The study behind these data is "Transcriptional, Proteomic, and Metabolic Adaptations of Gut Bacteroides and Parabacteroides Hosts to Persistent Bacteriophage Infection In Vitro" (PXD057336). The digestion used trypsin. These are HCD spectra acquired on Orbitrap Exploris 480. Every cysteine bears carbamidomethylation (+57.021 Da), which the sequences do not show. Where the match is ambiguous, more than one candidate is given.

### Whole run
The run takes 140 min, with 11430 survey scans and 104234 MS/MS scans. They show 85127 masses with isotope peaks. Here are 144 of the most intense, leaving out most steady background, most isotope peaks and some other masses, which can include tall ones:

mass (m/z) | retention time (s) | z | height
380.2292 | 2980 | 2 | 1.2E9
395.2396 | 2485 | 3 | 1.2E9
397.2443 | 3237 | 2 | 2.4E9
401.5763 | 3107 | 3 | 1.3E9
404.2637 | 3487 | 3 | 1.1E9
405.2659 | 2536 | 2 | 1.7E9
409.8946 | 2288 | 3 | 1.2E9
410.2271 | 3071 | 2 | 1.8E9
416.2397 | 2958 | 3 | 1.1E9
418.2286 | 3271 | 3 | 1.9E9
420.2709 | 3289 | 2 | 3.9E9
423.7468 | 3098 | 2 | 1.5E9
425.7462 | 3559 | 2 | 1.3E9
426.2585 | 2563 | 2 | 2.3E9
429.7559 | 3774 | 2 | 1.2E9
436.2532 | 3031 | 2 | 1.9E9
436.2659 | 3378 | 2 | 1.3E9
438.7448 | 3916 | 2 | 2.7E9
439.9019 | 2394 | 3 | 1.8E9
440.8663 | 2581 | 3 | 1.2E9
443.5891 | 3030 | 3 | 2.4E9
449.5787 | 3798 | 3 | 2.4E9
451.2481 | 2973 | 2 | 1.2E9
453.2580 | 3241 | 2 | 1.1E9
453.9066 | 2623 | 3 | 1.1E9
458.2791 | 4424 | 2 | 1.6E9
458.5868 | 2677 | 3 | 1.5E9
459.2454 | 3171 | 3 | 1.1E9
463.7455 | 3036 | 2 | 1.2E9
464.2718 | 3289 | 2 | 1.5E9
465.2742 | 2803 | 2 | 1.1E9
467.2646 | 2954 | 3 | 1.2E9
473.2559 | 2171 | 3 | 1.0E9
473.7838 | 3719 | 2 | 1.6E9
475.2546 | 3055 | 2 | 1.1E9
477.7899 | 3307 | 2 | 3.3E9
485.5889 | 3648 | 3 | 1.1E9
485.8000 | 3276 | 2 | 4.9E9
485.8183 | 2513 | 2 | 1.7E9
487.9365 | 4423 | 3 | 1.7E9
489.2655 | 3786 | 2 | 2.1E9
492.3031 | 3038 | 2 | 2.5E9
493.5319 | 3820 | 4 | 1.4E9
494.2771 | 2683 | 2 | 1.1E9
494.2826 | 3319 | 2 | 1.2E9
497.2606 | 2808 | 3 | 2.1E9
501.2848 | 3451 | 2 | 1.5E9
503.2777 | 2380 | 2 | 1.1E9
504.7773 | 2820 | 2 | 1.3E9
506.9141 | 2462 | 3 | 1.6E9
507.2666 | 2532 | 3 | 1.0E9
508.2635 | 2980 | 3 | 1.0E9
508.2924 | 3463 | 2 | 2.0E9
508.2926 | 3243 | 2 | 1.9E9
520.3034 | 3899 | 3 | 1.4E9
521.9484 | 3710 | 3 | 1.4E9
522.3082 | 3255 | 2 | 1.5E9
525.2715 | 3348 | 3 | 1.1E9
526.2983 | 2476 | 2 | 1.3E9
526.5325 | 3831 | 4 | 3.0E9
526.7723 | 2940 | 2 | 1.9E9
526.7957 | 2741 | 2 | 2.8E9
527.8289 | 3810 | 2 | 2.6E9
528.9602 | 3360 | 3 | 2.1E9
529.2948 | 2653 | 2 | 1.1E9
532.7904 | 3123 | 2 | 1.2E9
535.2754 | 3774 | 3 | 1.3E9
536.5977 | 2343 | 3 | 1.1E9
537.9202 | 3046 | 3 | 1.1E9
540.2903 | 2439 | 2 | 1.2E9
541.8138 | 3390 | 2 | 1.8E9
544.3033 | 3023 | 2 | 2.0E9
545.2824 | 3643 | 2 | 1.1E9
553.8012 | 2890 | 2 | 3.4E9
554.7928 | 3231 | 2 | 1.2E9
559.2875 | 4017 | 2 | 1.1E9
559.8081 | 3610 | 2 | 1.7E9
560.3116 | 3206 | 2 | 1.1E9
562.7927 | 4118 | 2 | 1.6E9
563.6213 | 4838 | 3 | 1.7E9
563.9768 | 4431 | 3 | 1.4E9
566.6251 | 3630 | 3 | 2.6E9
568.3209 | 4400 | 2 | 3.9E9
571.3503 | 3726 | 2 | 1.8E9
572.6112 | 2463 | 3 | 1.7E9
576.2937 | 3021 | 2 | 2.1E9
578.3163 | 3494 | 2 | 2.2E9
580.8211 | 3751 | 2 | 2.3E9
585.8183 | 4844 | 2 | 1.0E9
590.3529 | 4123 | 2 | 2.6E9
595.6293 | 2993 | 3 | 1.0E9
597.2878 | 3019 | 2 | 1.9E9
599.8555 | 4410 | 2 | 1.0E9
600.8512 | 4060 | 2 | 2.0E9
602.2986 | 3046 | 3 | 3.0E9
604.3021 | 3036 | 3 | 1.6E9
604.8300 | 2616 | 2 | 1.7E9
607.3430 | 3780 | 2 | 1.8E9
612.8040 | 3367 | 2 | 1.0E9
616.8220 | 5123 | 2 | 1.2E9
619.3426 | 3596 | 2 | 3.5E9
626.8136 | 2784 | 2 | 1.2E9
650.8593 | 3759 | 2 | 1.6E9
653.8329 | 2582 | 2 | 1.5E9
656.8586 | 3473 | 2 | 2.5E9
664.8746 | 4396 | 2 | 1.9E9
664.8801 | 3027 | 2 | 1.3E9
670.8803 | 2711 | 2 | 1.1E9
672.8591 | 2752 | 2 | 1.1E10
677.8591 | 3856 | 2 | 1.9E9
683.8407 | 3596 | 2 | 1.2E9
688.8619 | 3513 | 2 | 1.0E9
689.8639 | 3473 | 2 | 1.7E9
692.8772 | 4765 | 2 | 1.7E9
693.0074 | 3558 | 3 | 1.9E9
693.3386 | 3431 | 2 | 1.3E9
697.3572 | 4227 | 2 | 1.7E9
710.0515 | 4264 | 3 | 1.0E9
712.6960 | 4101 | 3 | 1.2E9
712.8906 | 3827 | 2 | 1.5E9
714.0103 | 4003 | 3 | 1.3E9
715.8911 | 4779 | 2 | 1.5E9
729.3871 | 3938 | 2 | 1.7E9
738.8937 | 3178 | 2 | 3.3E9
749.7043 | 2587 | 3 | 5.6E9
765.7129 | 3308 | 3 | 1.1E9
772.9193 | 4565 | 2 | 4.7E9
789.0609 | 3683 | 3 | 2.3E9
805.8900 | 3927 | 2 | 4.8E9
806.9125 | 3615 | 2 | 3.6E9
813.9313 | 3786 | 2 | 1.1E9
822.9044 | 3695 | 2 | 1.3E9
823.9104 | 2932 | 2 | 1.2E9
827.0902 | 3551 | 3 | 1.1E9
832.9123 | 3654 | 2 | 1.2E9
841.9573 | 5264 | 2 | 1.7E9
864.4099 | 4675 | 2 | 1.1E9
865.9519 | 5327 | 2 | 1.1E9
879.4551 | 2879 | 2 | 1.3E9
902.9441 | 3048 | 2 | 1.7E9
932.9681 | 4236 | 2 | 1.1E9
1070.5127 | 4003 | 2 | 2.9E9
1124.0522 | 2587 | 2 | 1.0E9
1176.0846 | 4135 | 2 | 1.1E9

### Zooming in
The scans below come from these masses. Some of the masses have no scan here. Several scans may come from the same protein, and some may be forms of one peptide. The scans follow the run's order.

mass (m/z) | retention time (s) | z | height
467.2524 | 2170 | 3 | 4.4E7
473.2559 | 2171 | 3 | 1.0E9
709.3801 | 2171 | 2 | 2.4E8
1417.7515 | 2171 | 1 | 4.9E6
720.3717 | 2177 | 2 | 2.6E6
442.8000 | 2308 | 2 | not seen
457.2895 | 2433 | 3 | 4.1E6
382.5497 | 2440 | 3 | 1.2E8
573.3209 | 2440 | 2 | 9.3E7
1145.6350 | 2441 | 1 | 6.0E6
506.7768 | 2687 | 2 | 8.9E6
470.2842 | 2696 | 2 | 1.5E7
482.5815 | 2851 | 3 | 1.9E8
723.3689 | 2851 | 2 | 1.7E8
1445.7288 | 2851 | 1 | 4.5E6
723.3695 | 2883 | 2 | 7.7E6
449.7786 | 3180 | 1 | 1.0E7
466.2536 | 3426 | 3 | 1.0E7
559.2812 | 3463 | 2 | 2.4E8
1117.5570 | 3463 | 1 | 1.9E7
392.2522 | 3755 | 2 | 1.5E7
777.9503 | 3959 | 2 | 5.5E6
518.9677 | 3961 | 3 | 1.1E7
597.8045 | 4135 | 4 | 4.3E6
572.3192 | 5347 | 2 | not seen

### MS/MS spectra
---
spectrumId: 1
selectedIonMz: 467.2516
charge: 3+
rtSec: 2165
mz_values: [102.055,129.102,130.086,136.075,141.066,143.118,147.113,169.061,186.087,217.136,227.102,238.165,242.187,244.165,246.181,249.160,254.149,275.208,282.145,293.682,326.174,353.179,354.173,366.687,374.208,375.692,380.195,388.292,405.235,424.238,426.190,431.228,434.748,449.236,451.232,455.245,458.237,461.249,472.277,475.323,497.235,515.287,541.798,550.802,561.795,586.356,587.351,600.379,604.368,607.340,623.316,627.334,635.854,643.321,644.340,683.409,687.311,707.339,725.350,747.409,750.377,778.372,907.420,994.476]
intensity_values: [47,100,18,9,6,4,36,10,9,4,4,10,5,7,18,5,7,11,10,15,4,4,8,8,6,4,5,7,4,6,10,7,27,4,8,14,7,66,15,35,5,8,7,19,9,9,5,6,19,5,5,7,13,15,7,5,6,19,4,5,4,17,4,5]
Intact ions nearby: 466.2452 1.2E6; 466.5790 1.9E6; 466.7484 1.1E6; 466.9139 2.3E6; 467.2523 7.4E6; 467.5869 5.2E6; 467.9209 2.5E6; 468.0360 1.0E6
Top candidate: EGLAKD[Dehydrated]EAESLKK
Probability correct: 0.60
Also possible: EGLAKDE[Dehydrated]AESLKK, probability 0.30
Ion assignments (best match):
- a1, 102.06
- y1-H2O, 129.10
- y1-NH3, 130.09
- y1, 147.11
- b2-H2O, 169.06
- y4(2+), 238.17
- internal-LK, 242.19
- y2, 275.21
- b3-H2O, 282.15
- y5-H2O(2+), 293.68
- b4-H2O, 353.18
- b7-H2O(2+), 354.17
- y3, 388.29
- y12(3+), 424.24
- y8(2+), 451.23
- precursor-H2O(3+), 461.25
- y4, 475.32
- y9(2+), 515.29
- y10-H2O(2+), 541.80
- y10(2+), 550.80
- y5-H2O, 586.36
- y5, 604.37
- y11(2+), 607.34
- y12(2+), 635.85
- b7-H2O, 707.34
- b7, 725.35
- b8-H2O, 778.37
- b9-H2O, 907.42

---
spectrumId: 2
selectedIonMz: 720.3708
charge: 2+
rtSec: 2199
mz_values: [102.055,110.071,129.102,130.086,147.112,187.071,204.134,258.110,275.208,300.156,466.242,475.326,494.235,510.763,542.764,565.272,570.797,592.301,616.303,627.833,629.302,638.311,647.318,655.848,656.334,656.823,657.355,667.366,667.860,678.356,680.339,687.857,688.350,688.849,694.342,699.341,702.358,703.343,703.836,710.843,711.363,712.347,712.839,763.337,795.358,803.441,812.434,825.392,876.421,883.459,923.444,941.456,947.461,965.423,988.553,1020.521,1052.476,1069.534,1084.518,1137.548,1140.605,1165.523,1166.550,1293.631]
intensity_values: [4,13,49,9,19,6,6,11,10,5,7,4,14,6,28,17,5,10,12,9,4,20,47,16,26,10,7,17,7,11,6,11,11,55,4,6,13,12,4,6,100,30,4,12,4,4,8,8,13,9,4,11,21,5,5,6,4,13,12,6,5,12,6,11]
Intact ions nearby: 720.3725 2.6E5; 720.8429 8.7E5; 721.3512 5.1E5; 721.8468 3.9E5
Top candidate: EGLAKDEAESLKK with a sodium ion in place of a proton (+21.982 Da); the site is not settled
Probability correct: 0.90
Also possible: none
Ion assignments:
- a1, 102.06
- y1-H2O, 129.10
- y1-NH3, 130.09
- y1, 147.11
- b2, 187.07
- y2, 275.21
- b3, 300.16
- y4, 475.33
- y10(2+), 570.80
- b12-H2O(2+), 638.31
- b12(2+), 647.32
- y12(2+), 655.85
- precursor-H2O(2+), 711.36
- y8-H2O, 923.44
- y8, 941.46
- b9, 965.42
- y9, 1069.53
- a11, 1137.55
- y10, 1140.61
- b11, 1165.52
- b12, 1293.63

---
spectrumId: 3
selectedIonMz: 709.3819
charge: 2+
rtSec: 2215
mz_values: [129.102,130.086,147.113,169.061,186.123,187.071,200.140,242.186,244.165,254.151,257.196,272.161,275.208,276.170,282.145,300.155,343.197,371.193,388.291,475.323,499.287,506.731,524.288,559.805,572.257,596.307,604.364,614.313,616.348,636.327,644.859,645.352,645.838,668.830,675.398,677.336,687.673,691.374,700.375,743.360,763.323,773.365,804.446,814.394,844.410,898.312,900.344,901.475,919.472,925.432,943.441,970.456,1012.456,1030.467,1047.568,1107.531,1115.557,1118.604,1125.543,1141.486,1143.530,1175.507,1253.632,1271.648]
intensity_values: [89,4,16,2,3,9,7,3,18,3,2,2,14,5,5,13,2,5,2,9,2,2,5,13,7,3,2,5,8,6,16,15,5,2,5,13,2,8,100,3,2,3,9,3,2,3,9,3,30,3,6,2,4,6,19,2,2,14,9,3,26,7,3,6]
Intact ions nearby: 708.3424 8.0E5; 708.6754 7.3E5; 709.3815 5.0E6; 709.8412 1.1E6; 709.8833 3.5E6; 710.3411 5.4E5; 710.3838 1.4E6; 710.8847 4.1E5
Against scan 2, this peptide measures about 21.98 Da lighter. The peaks in common include scan 2's b2, b3, y1, y2 and y4. Shifted by that mass, divided by the ion's charge: that scan's b9 to 943.44, b12 to 1271.65, b12(2+) to 636.33, y8 to 919.47, y9 to 1047.57.
Top candidate: EGLAKDEAESLKK
Probability correct: 0.99
Also possible: none
Ion assignments:
- y1-H2O, 129.10
- y1-NH3, 130.09
- y1, 147.11
- b2-H2O, 169.06
- b2, 187.07
- internal-AK, 200.14
- internal-LK, 242.19
- y2-H2O, 257.20
- a3, 272.16
- y2, 275.21
- b3-H2O, 282.15
- b3, 300.16
- a4, 343.20
- b4, 371.19
- y3, 388.29
- y4, 475.32
- b5, 499.29
- b10-H2O(2+), 506.73
- y9(2+), 524.29
- y10(2+), 559.81
- b6-H2O, 596.31
- y5, 604.36
- b6, 614.31
- y11(2+), 616.35
- b12(2+), 636.33
- y12(2+), 644.86
- y6, 675.40
- precursor-H2O(2+), 700.38
- b7, 743.36
- y7, 804.45
- b8, 814.39
- y8, 919.47
- b9-H2O, 925.43
- b9, 943.44
- b10-H2O, 1012.46
- b10, 1030.47
- y9, 1047.57
- y10, 1118.60
- b11-H2O, 1125.54
- b12-H2O, 1253.63
- b12, 1271.65

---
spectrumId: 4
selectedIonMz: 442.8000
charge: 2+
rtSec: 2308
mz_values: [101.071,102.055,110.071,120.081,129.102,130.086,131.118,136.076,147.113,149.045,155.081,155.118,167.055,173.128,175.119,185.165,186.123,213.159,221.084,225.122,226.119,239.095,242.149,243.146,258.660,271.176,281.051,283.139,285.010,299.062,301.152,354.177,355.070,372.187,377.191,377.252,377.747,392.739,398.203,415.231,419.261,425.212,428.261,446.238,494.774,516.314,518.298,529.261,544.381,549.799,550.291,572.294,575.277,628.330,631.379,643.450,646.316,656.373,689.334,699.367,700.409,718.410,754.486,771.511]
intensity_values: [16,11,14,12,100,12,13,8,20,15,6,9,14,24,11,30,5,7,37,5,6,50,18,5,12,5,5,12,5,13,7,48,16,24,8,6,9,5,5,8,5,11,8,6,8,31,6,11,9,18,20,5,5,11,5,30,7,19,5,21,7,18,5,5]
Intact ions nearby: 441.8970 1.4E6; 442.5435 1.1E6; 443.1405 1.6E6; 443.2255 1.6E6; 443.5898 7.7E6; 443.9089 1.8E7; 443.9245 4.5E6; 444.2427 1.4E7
Top candidate: LQVVKAVK
Probability correct: 0.90
Also possible: none
Ion assignments:
- Q immonium, 101.07
- y1-H2O, 129.10
- y1-NH3, 130.09
- y1, 147.11
- b2-NH3, 225.12
- b2, 242.15
- y7-NH3(2+), 377.75
- y5, 544.38
- y6, 643.45
- y7-NH3, 754.49
- y7, 771.51

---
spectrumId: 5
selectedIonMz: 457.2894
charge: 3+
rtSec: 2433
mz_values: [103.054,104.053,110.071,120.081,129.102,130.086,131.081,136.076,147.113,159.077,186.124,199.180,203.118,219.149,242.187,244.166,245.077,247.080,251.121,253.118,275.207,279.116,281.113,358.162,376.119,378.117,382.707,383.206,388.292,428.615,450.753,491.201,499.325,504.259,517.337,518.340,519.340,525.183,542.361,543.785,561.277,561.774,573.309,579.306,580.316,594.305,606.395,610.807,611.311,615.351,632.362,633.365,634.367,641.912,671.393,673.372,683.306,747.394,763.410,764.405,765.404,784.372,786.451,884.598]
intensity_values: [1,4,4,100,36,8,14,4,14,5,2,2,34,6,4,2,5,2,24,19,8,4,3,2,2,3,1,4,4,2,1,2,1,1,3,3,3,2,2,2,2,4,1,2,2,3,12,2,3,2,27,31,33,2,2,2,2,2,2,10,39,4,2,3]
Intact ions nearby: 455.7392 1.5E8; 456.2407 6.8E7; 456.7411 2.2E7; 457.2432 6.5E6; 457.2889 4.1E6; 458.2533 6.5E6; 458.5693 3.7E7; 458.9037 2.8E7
Top candidate: SAGAAKLQVVKAVK
Probability correct: 0.90
Also possible: none
Ion assignments:
- y1-H2O, 129.10
- y1-NH3, 130.09
- a2, 131.08
- y1, 147.11
- b2, 159.08
- y10(2+), 542.36
- y12(2+), 606.40
- y13(2+), 641.91
- y8, 884.60

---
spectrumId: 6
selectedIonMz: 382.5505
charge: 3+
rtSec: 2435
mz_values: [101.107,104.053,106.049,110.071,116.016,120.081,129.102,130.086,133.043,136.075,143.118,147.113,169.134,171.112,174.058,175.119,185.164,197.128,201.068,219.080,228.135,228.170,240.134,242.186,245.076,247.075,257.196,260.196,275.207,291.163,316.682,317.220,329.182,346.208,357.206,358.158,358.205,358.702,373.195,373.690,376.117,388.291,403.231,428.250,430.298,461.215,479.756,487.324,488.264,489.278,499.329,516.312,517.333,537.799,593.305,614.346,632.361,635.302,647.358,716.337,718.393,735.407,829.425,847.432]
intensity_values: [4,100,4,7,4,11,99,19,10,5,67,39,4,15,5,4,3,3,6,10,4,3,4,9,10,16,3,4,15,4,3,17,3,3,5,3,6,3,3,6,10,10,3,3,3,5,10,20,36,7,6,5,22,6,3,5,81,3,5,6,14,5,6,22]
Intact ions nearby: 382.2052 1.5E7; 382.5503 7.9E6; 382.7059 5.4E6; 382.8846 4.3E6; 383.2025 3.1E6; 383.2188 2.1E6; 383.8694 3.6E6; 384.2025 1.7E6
Top candidate: AVKEACGLGLK
Probability correct: 0.99
Also possible: none
Ion assignments:
- K immonium, 101.11
- y1-H2O, 129.10
- y1-NH3, 130.09
- C(cam) immonium, 133.04
- a2, 143.12
- y1, 147.11
- b2, 171.11
- internal-GLG, 228.14
- y2-H2O, 242.19
- y2, 260.20
- y3, 317.22
- internal-KEA, 329.18
- b4, 428.25
- y4, 430.30
- y9-NH3(2+), 479.76
- y5, 487.32
- y9(2+), 488.26
- y10(2+), 537.80
- y6, 647.36
- b7, 716.34
- y7, 718.39
- b8, 829.43
- y8, 847.43

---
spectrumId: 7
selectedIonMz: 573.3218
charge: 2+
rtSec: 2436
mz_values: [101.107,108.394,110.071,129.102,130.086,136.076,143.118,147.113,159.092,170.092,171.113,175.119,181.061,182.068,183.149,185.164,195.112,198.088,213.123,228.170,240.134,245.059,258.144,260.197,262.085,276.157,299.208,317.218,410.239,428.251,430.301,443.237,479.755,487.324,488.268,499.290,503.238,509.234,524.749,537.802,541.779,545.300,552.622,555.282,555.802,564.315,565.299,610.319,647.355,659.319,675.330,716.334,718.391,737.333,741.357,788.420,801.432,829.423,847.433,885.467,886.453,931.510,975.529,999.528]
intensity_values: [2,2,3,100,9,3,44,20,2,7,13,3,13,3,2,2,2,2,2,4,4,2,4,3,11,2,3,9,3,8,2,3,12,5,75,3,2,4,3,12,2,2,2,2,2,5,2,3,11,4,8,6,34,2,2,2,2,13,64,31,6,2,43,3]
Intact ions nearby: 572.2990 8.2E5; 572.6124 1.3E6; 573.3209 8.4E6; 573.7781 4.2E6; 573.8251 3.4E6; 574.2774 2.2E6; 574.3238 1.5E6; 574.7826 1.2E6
Same neutral mass as scan 6, in a different charge state and at about the same time. Recurring here: that scan's y3, y4, y5, y6, y7, y8, y9(2+) and y10(2+).
Top candidate: AVKEACGLGLK
Probability correct: 0.99
Also possible: none
Ion assignments:
- K immonium, 101.11
- y1-H2O, 129.10
- y1-NH3, 130.09
- a2, 143.12
- y1, 147.11
- b2, 171.11
- internal-VK, 228.17
- internal-KE-H2O, 240.13
- internal-KE, 258.14
- y2, 260.20
- b3, 299.21
- y3, 317.22
- b4-H2O, 410.24
- b4, 428.25
- y4, 430.30
- y9-NH3(2+), 479.76
- y5, 487.32
- y9(2+), 488.27
- b5, 499.29
- y10(2+), 537.80
- precursor-H2O(2+), 564.32
- y6, 647.36
- b6, 659.32
- b7, 716.33
- y7, 718.39
- a8, 801.43
- b8, 829.42
- y8, 847.43
- b9, 886.45
- y9, 975.53
- b10, 999.53

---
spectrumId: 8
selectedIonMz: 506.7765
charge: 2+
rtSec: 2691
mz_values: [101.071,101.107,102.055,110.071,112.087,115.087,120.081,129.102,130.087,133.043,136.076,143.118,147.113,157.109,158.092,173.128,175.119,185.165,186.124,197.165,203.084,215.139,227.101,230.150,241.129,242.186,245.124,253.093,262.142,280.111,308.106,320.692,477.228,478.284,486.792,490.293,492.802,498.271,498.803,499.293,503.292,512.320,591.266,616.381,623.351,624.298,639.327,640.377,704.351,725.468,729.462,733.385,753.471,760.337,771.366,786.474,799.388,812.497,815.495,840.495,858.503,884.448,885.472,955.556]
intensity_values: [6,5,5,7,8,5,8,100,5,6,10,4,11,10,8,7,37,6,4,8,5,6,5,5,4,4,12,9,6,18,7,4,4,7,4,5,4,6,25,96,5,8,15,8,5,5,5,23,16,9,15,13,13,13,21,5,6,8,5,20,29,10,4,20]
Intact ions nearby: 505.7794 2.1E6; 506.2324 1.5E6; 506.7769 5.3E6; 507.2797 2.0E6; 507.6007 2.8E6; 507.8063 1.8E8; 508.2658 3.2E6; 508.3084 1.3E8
Top candidate: KIFFNTKD
Probability correct: 0.90
Also possible: none
Ion assignments:
- a1, 101.11
- F immonium, 120.08
- b2, 242.19
- y2, 262.14
- y4, 477.23
- y5, 624.30
- y6, 771.37
- y7, 884.45

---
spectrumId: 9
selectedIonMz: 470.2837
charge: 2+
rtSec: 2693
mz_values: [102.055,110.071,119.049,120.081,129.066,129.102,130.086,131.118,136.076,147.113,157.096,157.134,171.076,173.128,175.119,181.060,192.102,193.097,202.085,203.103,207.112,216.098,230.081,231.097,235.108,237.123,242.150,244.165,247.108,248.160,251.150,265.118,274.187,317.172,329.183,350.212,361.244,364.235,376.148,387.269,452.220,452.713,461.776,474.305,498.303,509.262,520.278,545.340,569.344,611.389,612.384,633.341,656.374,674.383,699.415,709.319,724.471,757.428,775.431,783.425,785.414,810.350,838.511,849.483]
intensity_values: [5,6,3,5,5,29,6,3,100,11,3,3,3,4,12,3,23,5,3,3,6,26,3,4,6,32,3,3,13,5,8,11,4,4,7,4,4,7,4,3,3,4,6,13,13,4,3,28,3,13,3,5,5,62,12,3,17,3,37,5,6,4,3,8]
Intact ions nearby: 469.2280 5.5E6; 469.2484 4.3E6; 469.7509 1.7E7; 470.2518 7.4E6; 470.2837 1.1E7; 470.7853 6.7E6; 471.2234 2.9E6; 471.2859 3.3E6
Top candidate: TNLIHLTK
Probability correct: 0.99
Also possible: none
Ion assignments:
- H immonium, 110.07
- y1-H2O, 129.10
- y1-NH3, 130.09
- y1, 147.11
- b2, 216.10
- y2, 248.16
- b3, 329.18
- y3, 361.24
- internal-LIH, 364.24
- y4, 498.30
- y5, 611.39
- y6, 724.47
- y7, 838.51
Likely also present: YTEASLVR (2+), giving y1 175.12, b2 265.12, y2 274.19, y3 387.27, y4 474.31, y5 545.34, y6 674.38, y7 775.43

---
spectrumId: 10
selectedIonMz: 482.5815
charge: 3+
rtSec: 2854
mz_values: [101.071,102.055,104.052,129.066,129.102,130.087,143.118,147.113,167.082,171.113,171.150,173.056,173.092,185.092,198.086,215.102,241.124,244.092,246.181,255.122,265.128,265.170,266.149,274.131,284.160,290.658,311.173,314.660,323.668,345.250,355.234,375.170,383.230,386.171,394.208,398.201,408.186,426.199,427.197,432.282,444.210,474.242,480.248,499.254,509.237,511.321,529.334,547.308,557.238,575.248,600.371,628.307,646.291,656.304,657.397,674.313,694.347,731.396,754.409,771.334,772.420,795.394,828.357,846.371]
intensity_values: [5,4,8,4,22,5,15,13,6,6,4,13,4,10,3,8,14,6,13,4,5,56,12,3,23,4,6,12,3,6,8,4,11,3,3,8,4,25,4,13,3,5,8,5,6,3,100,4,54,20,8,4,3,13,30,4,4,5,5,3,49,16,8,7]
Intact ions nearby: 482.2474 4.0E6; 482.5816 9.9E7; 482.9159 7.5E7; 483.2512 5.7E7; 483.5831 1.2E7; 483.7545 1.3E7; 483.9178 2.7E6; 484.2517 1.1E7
Top candidate: EAKDMVDGAPSVVK
Probability correct: 0.99
Also possible: none
Ion assignments:
- internal-GA-CO, 101.07
- a1, 102.06
- M immonium, 104.05
- internal-GA, 129.07
- y1-H2O, 129.10
- y1-NH3, 130.09
- y1, 147.11
- internal-PS-H2O, 167.08
- internal-DG, 173.06
- a2, 173.09
- internal-PS, 185.09
- internal-VD, 215.10
- internal-DGA, 244.09
- y2, 246.18
- y5(2+), 265.17
- internal-PSV-H2O, 266.15
- internal-PSV, 284.16
- b3-H2O, 311.17
- y3, 345.25
- internal-KDM, 375.17
- internal-PSVV, 383.23
- b7-H2O(2+), 386.17
- b4-H2O, 426.20
- y4, 432.28
- b4, 444.21
- internal-KDMV, 474.24
- y5-H2O, 511.32
- y5, 529.33
- b5-H2O, 557.24
- b5, 575.25
- y6, 600.37
- b6-H2O, 656.30
- y7, 657.40
- b6, 674.31
- y8-H2O, 754.41
- b7-H2O, 771.33
- y8, 772.42
- b8-H2O, 828.36
- b8, 846.37

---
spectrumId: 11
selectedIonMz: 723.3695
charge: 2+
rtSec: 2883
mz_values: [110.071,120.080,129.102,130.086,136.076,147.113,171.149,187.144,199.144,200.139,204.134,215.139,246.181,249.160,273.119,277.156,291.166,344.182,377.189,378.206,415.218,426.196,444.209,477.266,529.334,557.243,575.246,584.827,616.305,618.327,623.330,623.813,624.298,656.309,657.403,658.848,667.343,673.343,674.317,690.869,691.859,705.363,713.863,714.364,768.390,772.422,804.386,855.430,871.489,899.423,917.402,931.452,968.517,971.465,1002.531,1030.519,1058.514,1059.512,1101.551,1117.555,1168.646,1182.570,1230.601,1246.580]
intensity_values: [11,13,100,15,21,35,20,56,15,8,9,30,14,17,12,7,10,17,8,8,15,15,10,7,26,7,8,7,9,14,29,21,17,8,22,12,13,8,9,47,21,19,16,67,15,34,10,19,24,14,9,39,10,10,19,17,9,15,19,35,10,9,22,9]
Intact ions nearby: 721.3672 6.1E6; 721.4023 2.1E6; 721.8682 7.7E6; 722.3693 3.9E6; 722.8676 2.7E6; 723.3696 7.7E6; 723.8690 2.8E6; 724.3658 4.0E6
The same neutral mass as scan 10, in a different charge state and at about the same time. Shared peaks include that scan's b4, b5, b6, y1, y2, y5 and y8.
Top candidate: EAKDMVDGAPSVVK
Probability correct: 0.99
Also possible: none
Ion assignments:
- y1-H2O, 129.10
- y1-NH3, 130.09
- y1, 147.11
- y2, 246.18
- b4-H2O, 426.20
- b4, 444.21
- y5, 529.33
- b5-H2O, 557.24
- b5, 575.25
- y12(2+), 623.33
- b6-H2O, 656.31
- y13(2+), 658.85
- b6, 674.32
- precursor-H2O(2+), 714.36
- y8, 772.42
- y9, 871.49
- b9, 917.40
- y10, 1002.53
- y11, 1117.56
Likely also present: TLEAVYTGYKGDK (2+), giving b2 215.14, b3 344.18, b4 415.22, y6 667.34, y7 768.39, y8 931.45, y9 1030.52, y10 1101.55, y11 1230.60

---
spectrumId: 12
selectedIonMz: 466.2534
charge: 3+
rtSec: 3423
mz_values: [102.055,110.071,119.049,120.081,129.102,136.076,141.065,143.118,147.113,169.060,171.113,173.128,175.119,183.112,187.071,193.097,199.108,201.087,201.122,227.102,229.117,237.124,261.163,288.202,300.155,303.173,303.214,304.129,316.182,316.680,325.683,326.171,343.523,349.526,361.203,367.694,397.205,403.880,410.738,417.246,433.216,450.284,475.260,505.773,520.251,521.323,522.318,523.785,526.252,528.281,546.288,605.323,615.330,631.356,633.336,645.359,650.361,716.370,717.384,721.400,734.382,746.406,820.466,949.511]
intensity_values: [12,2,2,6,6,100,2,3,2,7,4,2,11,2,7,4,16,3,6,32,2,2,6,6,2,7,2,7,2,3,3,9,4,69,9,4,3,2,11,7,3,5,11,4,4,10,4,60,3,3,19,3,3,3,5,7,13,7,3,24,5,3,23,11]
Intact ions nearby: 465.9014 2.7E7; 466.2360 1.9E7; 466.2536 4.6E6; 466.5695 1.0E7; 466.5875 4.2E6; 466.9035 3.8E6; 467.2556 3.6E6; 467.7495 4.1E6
Top candidate: EALHSITVEELR
Probability correct: 0.99
Also possible: none
Ion assignments:
- a1, 102.06
- H immonium, 110.07
- y1, 175.12
- b2, 201.09
- y2, 288.20
- b7-H2O(2+), 367.69
- y3, 417.25
- b4-H2O, 433.22
- b5-H2O, 520.25
- y4-H2O, 528.28
- y4, 546.29
- b6-H2O, 633.34
- y5, 645.36
- b7-H2O, 734.38
- y6, 746.41
Likely also present: EGYPEVAEAFKR (3+), giving b2 187.07, y2 303.21, y3 450.28, y4 521.32, y5 650.36, y6 721.40, y7 820.47, y8 949.51

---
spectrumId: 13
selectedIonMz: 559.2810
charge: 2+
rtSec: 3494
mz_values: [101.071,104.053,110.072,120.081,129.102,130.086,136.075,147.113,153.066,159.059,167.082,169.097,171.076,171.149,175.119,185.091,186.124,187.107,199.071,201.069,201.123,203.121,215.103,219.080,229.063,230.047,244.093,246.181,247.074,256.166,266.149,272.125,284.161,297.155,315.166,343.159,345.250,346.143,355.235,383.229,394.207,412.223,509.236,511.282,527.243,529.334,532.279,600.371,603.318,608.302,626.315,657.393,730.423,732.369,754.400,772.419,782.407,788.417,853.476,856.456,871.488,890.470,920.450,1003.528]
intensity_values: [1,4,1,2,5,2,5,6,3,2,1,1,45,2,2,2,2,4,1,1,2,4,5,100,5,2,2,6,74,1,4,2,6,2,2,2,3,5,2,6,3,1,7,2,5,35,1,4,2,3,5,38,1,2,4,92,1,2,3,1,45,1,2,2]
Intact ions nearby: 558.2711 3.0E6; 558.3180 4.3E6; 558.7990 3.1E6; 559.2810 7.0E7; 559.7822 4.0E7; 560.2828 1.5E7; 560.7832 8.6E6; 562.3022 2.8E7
Compared with scan 10, the neutral mass is about 328.18 Da lighter. The peaks in common include scan 10's y1, y2, y3, y5, y6, y7 and y8. Moved by the same mass: scan 10's b5 to 247.07 (b2 here), b6 to 346.14 (b3 here).
Top candidate: DMVDGAPSVVK
Probability correct: 0.99
Also possible: none
Ion assignments:
- M immonium, 104.05
- y1-H2O, 129.10
- y1-NH3, 130.09
- y1, 147.11
- internal-PS-H2O, 167.08
- internal-AP, 169.10
- internal-PS, 185.09
- internal-SV, 187.11
- internal-VD, 215.10
- a2, 219.08
- b2-H2O, 229.06
- internal-DGA, 244.09
- y2, 246.18
- b2, 247.07
- y5-H2O(2+), 256.17
- internal-PSV-H2O, 266.15
- internal-VDG, 272.13
- internal-PSV, 284.16
- internal-VDGA, 343.16
- y3, 345.25
- b3, 346.14
- internal-PSVV, 383.23
- y5, 529.33
- y6, 600.37
- y7, 657.39
- y8, 772.42
- y9-H2O, 853.48
- y9, 871.49

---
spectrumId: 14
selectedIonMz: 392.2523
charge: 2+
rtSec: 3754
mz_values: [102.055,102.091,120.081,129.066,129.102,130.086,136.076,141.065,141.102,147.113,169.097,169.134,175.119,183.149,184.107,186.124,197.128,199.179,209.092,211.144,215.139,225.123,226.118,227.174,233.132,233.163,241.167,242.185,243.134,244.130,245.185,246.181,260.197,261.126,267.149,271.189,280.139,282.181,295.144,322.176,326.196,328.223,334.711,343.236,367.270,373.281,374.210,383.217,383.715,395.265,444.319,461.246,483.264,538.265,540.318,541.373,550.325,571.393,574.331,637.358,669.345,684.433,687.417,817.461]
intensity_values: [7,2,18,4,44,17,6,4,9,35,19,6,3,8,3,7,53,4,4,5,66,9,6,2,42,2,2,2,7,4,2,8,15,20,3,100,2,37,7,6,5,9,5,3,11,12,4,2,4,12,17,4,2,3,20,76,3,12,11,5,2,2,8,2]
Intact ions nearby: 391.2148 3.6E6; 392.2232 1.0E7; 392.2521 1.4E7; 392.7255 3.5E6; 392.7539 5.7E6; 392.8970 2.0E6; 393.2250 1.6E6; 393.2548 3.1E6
Top candidate: none found

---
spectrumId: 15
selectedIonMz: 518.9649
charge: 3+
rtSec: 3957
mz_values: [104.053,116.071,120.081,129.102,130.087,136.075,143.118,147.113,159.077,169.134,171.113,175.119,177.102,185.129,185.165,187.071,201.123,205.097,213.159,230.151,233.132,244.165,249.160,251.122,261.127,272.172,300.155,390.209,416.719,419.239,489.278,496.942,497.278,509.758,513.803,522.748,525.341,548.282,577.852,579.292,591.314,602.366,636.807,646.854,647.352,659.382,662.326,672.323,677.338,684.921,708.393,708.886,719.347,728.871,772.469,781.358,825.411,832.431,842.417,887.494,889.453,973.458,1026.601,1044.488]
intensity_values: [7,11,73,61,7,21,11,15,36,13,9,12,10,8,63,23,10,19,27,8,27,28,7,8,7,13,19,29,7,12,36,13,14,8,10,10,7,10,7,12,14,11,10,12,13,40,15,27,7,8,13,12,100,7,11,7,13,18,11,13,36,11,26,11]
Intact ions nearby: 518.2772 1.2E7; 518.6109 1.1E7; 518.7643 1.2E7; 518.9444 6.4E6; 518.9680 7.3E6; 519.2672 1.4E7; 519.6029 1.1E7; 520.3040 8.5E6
Top candidate: DALTKPLYQAPIPK
Probability correct: 0.90
Also possible: none
Ion assignments:
- y1-H2O, 129.10
- y1-NH3, 130.09
- Y immonium, 136.08
- y1, 147.11
- a2, 159.08
- b2, 187.07
- y2, 244.17
- b3, 300.16
- y9(2+), 513.80
- y5, 525.34
- y10(2+), 577.85
- b11-NH3(2+), 591.31
- y12(2+), 684.92
- y9, 1026.60
Likely also present: M[Oxidation]INYKDLGLVNTR (3+), giving y1 175.12, b2 261.13, y3 390.21, y4 489.28, y5 602.37, y6 659.38, y7 772.47, b6 781.36, y8 887.49

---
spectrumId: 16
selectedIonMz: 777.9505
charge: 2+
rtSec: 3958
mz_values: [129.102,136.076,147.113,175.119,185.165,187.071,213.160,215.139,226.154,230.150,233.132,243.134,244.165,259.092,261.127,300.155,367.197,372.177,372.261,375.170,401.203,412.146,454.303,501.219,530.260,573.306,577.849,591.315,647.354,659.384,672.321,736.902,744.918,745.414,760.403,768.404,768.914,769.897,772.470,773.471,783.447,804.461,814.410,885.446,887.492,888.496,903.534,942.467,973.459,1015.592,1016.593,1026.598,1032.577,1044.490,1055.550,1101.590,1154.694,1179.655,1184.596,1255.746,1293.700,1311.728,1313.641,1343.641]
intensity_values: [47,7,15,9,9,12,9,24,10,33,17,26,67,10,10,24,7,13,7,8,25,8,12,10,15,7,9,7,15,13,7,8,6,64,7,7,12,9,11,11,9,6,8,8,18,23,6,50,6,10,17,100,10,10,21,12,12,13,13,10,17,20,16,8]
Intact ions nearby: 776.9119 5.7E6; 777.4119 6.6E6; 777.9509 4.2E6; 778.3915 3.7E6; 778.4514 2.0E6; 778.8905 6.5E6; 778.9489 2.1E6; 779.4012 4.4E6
Same neutral mass as scan 15, at another charge and at about the same time. Recurring here: scan 15's b2, b3, y1, y2, y9 and y10(2+).
Top candidate: DALTKPLYQAPIPK
Probability correct: 0.99
Also possible: none
Ion assignments:
- y1-H2O, 129.10
- Y immonium, 136.08
- y1, 147.11
- b2, 187.07
- y2-H2O, 226.15
- y2, 244.17
- b3, 300.16
- b4, 401.20
- y4, 454.30
- internal-PLYQA, 573.31
- y10(2+), 577.85
- b11-NH3(2+), 591.32
- y9, 1026.60
- b10, 1101.59
- y10, 1154.69
- y11, 1255.75
- b12, 1311.73
Likely also present: IEEELGANAVYGYK (2+), giving b2 243.13, y3 367.20, b3 372.18, b4 501.22, y4 530.26, y7 814.41, y8 885.45, y9 942.47, y10 1055.55, y11 1184.60, y12 1313.64

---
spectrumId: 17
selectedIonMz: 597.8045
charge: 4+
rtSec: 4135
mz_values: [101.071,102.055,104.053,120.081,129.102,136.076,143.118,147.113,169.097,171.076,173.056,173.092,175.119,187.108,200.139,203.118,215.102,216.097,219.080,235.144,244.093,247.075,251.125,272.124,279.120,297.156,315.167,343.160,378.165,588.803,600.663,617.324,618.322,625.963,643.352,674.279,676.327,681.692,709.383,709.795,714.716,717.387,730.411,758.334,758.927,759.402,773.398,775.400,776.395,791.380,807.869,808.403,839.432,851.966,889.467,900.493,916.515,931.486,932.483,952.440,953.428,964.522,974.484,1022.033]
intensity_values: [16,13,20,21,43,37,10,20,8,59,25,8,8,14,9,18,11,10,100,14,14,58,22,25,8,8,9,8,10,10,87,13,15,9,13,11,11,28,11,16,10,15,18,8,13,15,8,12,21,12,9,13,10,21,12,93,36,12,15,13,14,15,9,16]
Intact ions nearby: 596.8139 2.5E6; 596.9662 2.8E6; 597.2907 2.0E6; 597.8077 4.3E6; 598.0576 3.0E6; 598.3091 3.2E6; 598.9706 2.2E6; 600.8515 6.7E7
Top candidate: DMVDGAPSVVKEGLAKDEAESLK
Probability correct: 0.90
Also possible: none
Ion assignments:
- E immonium, 102.06
- M immonium, 104.05
- y1-H2O, 129.10
- y1, 147.11
- internal-AP, 169.10
- internal-DG, 173.06
- internal-SV, 187.11
- internal-AK, 200.14
- internal-VD, 215.10
- a2, 219.08
- internal-DGA, 244.09
- b2, 247.08
- internal-VDG, 272.12
- internal-KEG-H2O, 297.16
- internal-KEG, 315.17
- internal-VDGA, 343.16
- y17(3+), 600.66
- y19(3+), 643.35
- y20(3+), 681.69
- y13(2+), 709.38
- y21(3+), 714.72
- y7, 791.38
- y16(2+), 851.97
- y17(2+), 900.49
- y19(2+), 964.52
- y20(2+), 1022.03
Likely also present: VYDVVISDGAR (2+), giving y1 175.12, b3 378.17, y6 618.32, y7 717.39, y9 931.49

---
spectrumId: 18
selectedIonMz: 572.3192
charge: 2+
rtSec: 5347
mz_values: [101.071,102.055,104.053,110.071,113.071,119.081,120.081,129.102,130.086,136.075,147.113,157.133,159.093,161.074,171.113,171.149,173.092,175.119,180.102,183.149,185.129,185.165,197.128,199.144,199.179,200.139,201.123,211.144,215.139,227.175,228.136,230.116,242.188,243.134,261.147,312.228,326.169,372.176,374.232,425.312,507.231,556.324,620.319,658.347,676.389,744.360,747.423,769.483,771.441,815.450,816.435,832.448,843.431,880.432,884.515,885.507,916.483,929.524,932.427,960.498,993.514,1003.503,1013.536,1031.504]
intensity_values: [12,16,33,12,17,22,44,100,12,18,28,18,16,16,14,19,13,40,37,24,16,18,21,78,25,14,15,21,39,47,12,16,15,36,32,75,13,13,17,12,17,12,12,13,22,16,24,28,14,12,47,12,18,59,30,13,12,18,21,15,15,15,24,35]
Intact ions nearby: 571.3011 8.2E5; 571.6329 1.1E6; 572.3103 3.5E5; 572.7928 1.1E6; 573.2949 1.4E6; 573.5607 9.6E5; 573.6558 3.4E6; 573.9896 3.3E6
Top candidate: [Gln->pyro-Glu]-QLTAADISLTK
Probability correct: 0.65
Also possible: none
Ion assignments:
- Q immonium, 101.07
- y1-H2O, 129.10
- y1-NH3, 130.09
- y1, 147.11
- a2, 197.13
- b3, 326.17
- y6, 676.39
- y7, 747.42

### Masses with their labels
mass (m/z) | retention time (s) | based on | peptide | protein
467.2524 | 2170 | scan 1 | EGLAKD[Dehydrated]EAESLKK (site uncertain) | rplL
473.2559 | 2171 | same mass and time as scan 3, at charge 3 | EGLAKDEAESLKK | rplL
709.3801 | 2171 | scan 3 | EGLAKDEAESLKK | rplL
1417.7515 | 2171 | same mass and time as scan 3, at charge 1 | EGLAKDEAESLKK | rplL
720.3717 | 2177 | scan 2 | EGLAKDEAESLKK with a sodium ion in place of a proton (+21.982 Da); the site is not settled | rplL
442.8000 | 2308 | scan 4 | LQVVKAVK | rplL
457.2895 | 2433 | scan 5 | SAGAAKLQVVKAVK | rplL
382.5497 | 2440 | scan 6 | AVKEACGLGLK | rplL
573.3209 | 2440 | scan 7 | AVKEACGLGLK | rplL
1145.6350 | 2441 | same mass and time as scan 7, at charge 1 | AVKEACGLGLK | rplL
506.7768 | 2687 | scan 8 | KIFFNTKD | MarR family transcriptional regulator (A0A3E4KZA1)
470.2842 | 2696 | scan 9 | TNLIHLTK | MarR family transcriptional regulator (A0A3E4KZA1)
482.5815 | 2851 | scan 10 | EAKDMVDGAPSVVK | rplL
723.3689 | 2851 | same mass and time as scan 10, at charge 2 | EAKDMVDGAPSVVK | rplL
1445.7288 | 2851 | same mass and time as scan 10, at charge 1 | EAKDMVDGAPSVVK | rplL
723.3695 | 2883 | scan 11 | EAKDMVDGAPSVVK | rplL
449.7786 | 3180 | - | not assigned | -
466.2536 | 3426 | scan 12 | EALHSITVEELR | MarR family transcriptional regulator (A0A3E4KZA1)
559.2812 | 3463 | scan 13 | DMVDGAPSVVK | rplL
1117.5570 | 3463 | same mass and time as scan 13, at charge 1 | DMVDGAPSVVK | rplL
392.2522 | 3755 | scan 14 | not assigned | -
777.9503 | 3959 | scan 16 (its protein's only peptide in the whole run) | DALTKPLYQAPIPK | Acyloxyacyl hydrolase (A0AB37M9F7) (rests on one peptide)
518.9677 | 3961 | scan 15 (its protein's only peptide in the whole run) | DALTKPLYQAPIPK | Acyloxyacyl hydrolase (A0AB37M9F7) (rests on one peptide)
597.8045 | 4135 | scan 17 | DMVDGAPSVVKEGLAKDEAESLK | rplL
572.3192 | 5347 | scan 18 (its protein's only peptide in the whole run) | [Gln->pyro-Glu]-QLTAADISLTK (uncertain) | L,D-transpeptidase catalytic domain (A0A6N2XC34), if the peptide is right (rests on one peptide)

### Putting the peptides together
- Scans 1, 2, 3, 4, 5, 6, 7, 10, 11, 13 and 17: 7 peptides of Large ribosomal subunit protein bL12 (rplL, Q8A468, Bacteroides thetaiotaomicron). These scans cover residues 64-112 of its 124 residues.
- Scans 8, 9 and 12: 3 peptides of MarR family transcriptional regulator (DWX27_15775, A0A3E4KZA1, Bacteroides intestinalis). These scans cover residues 96-103, 122-133 and 141-148 of its 148 residues.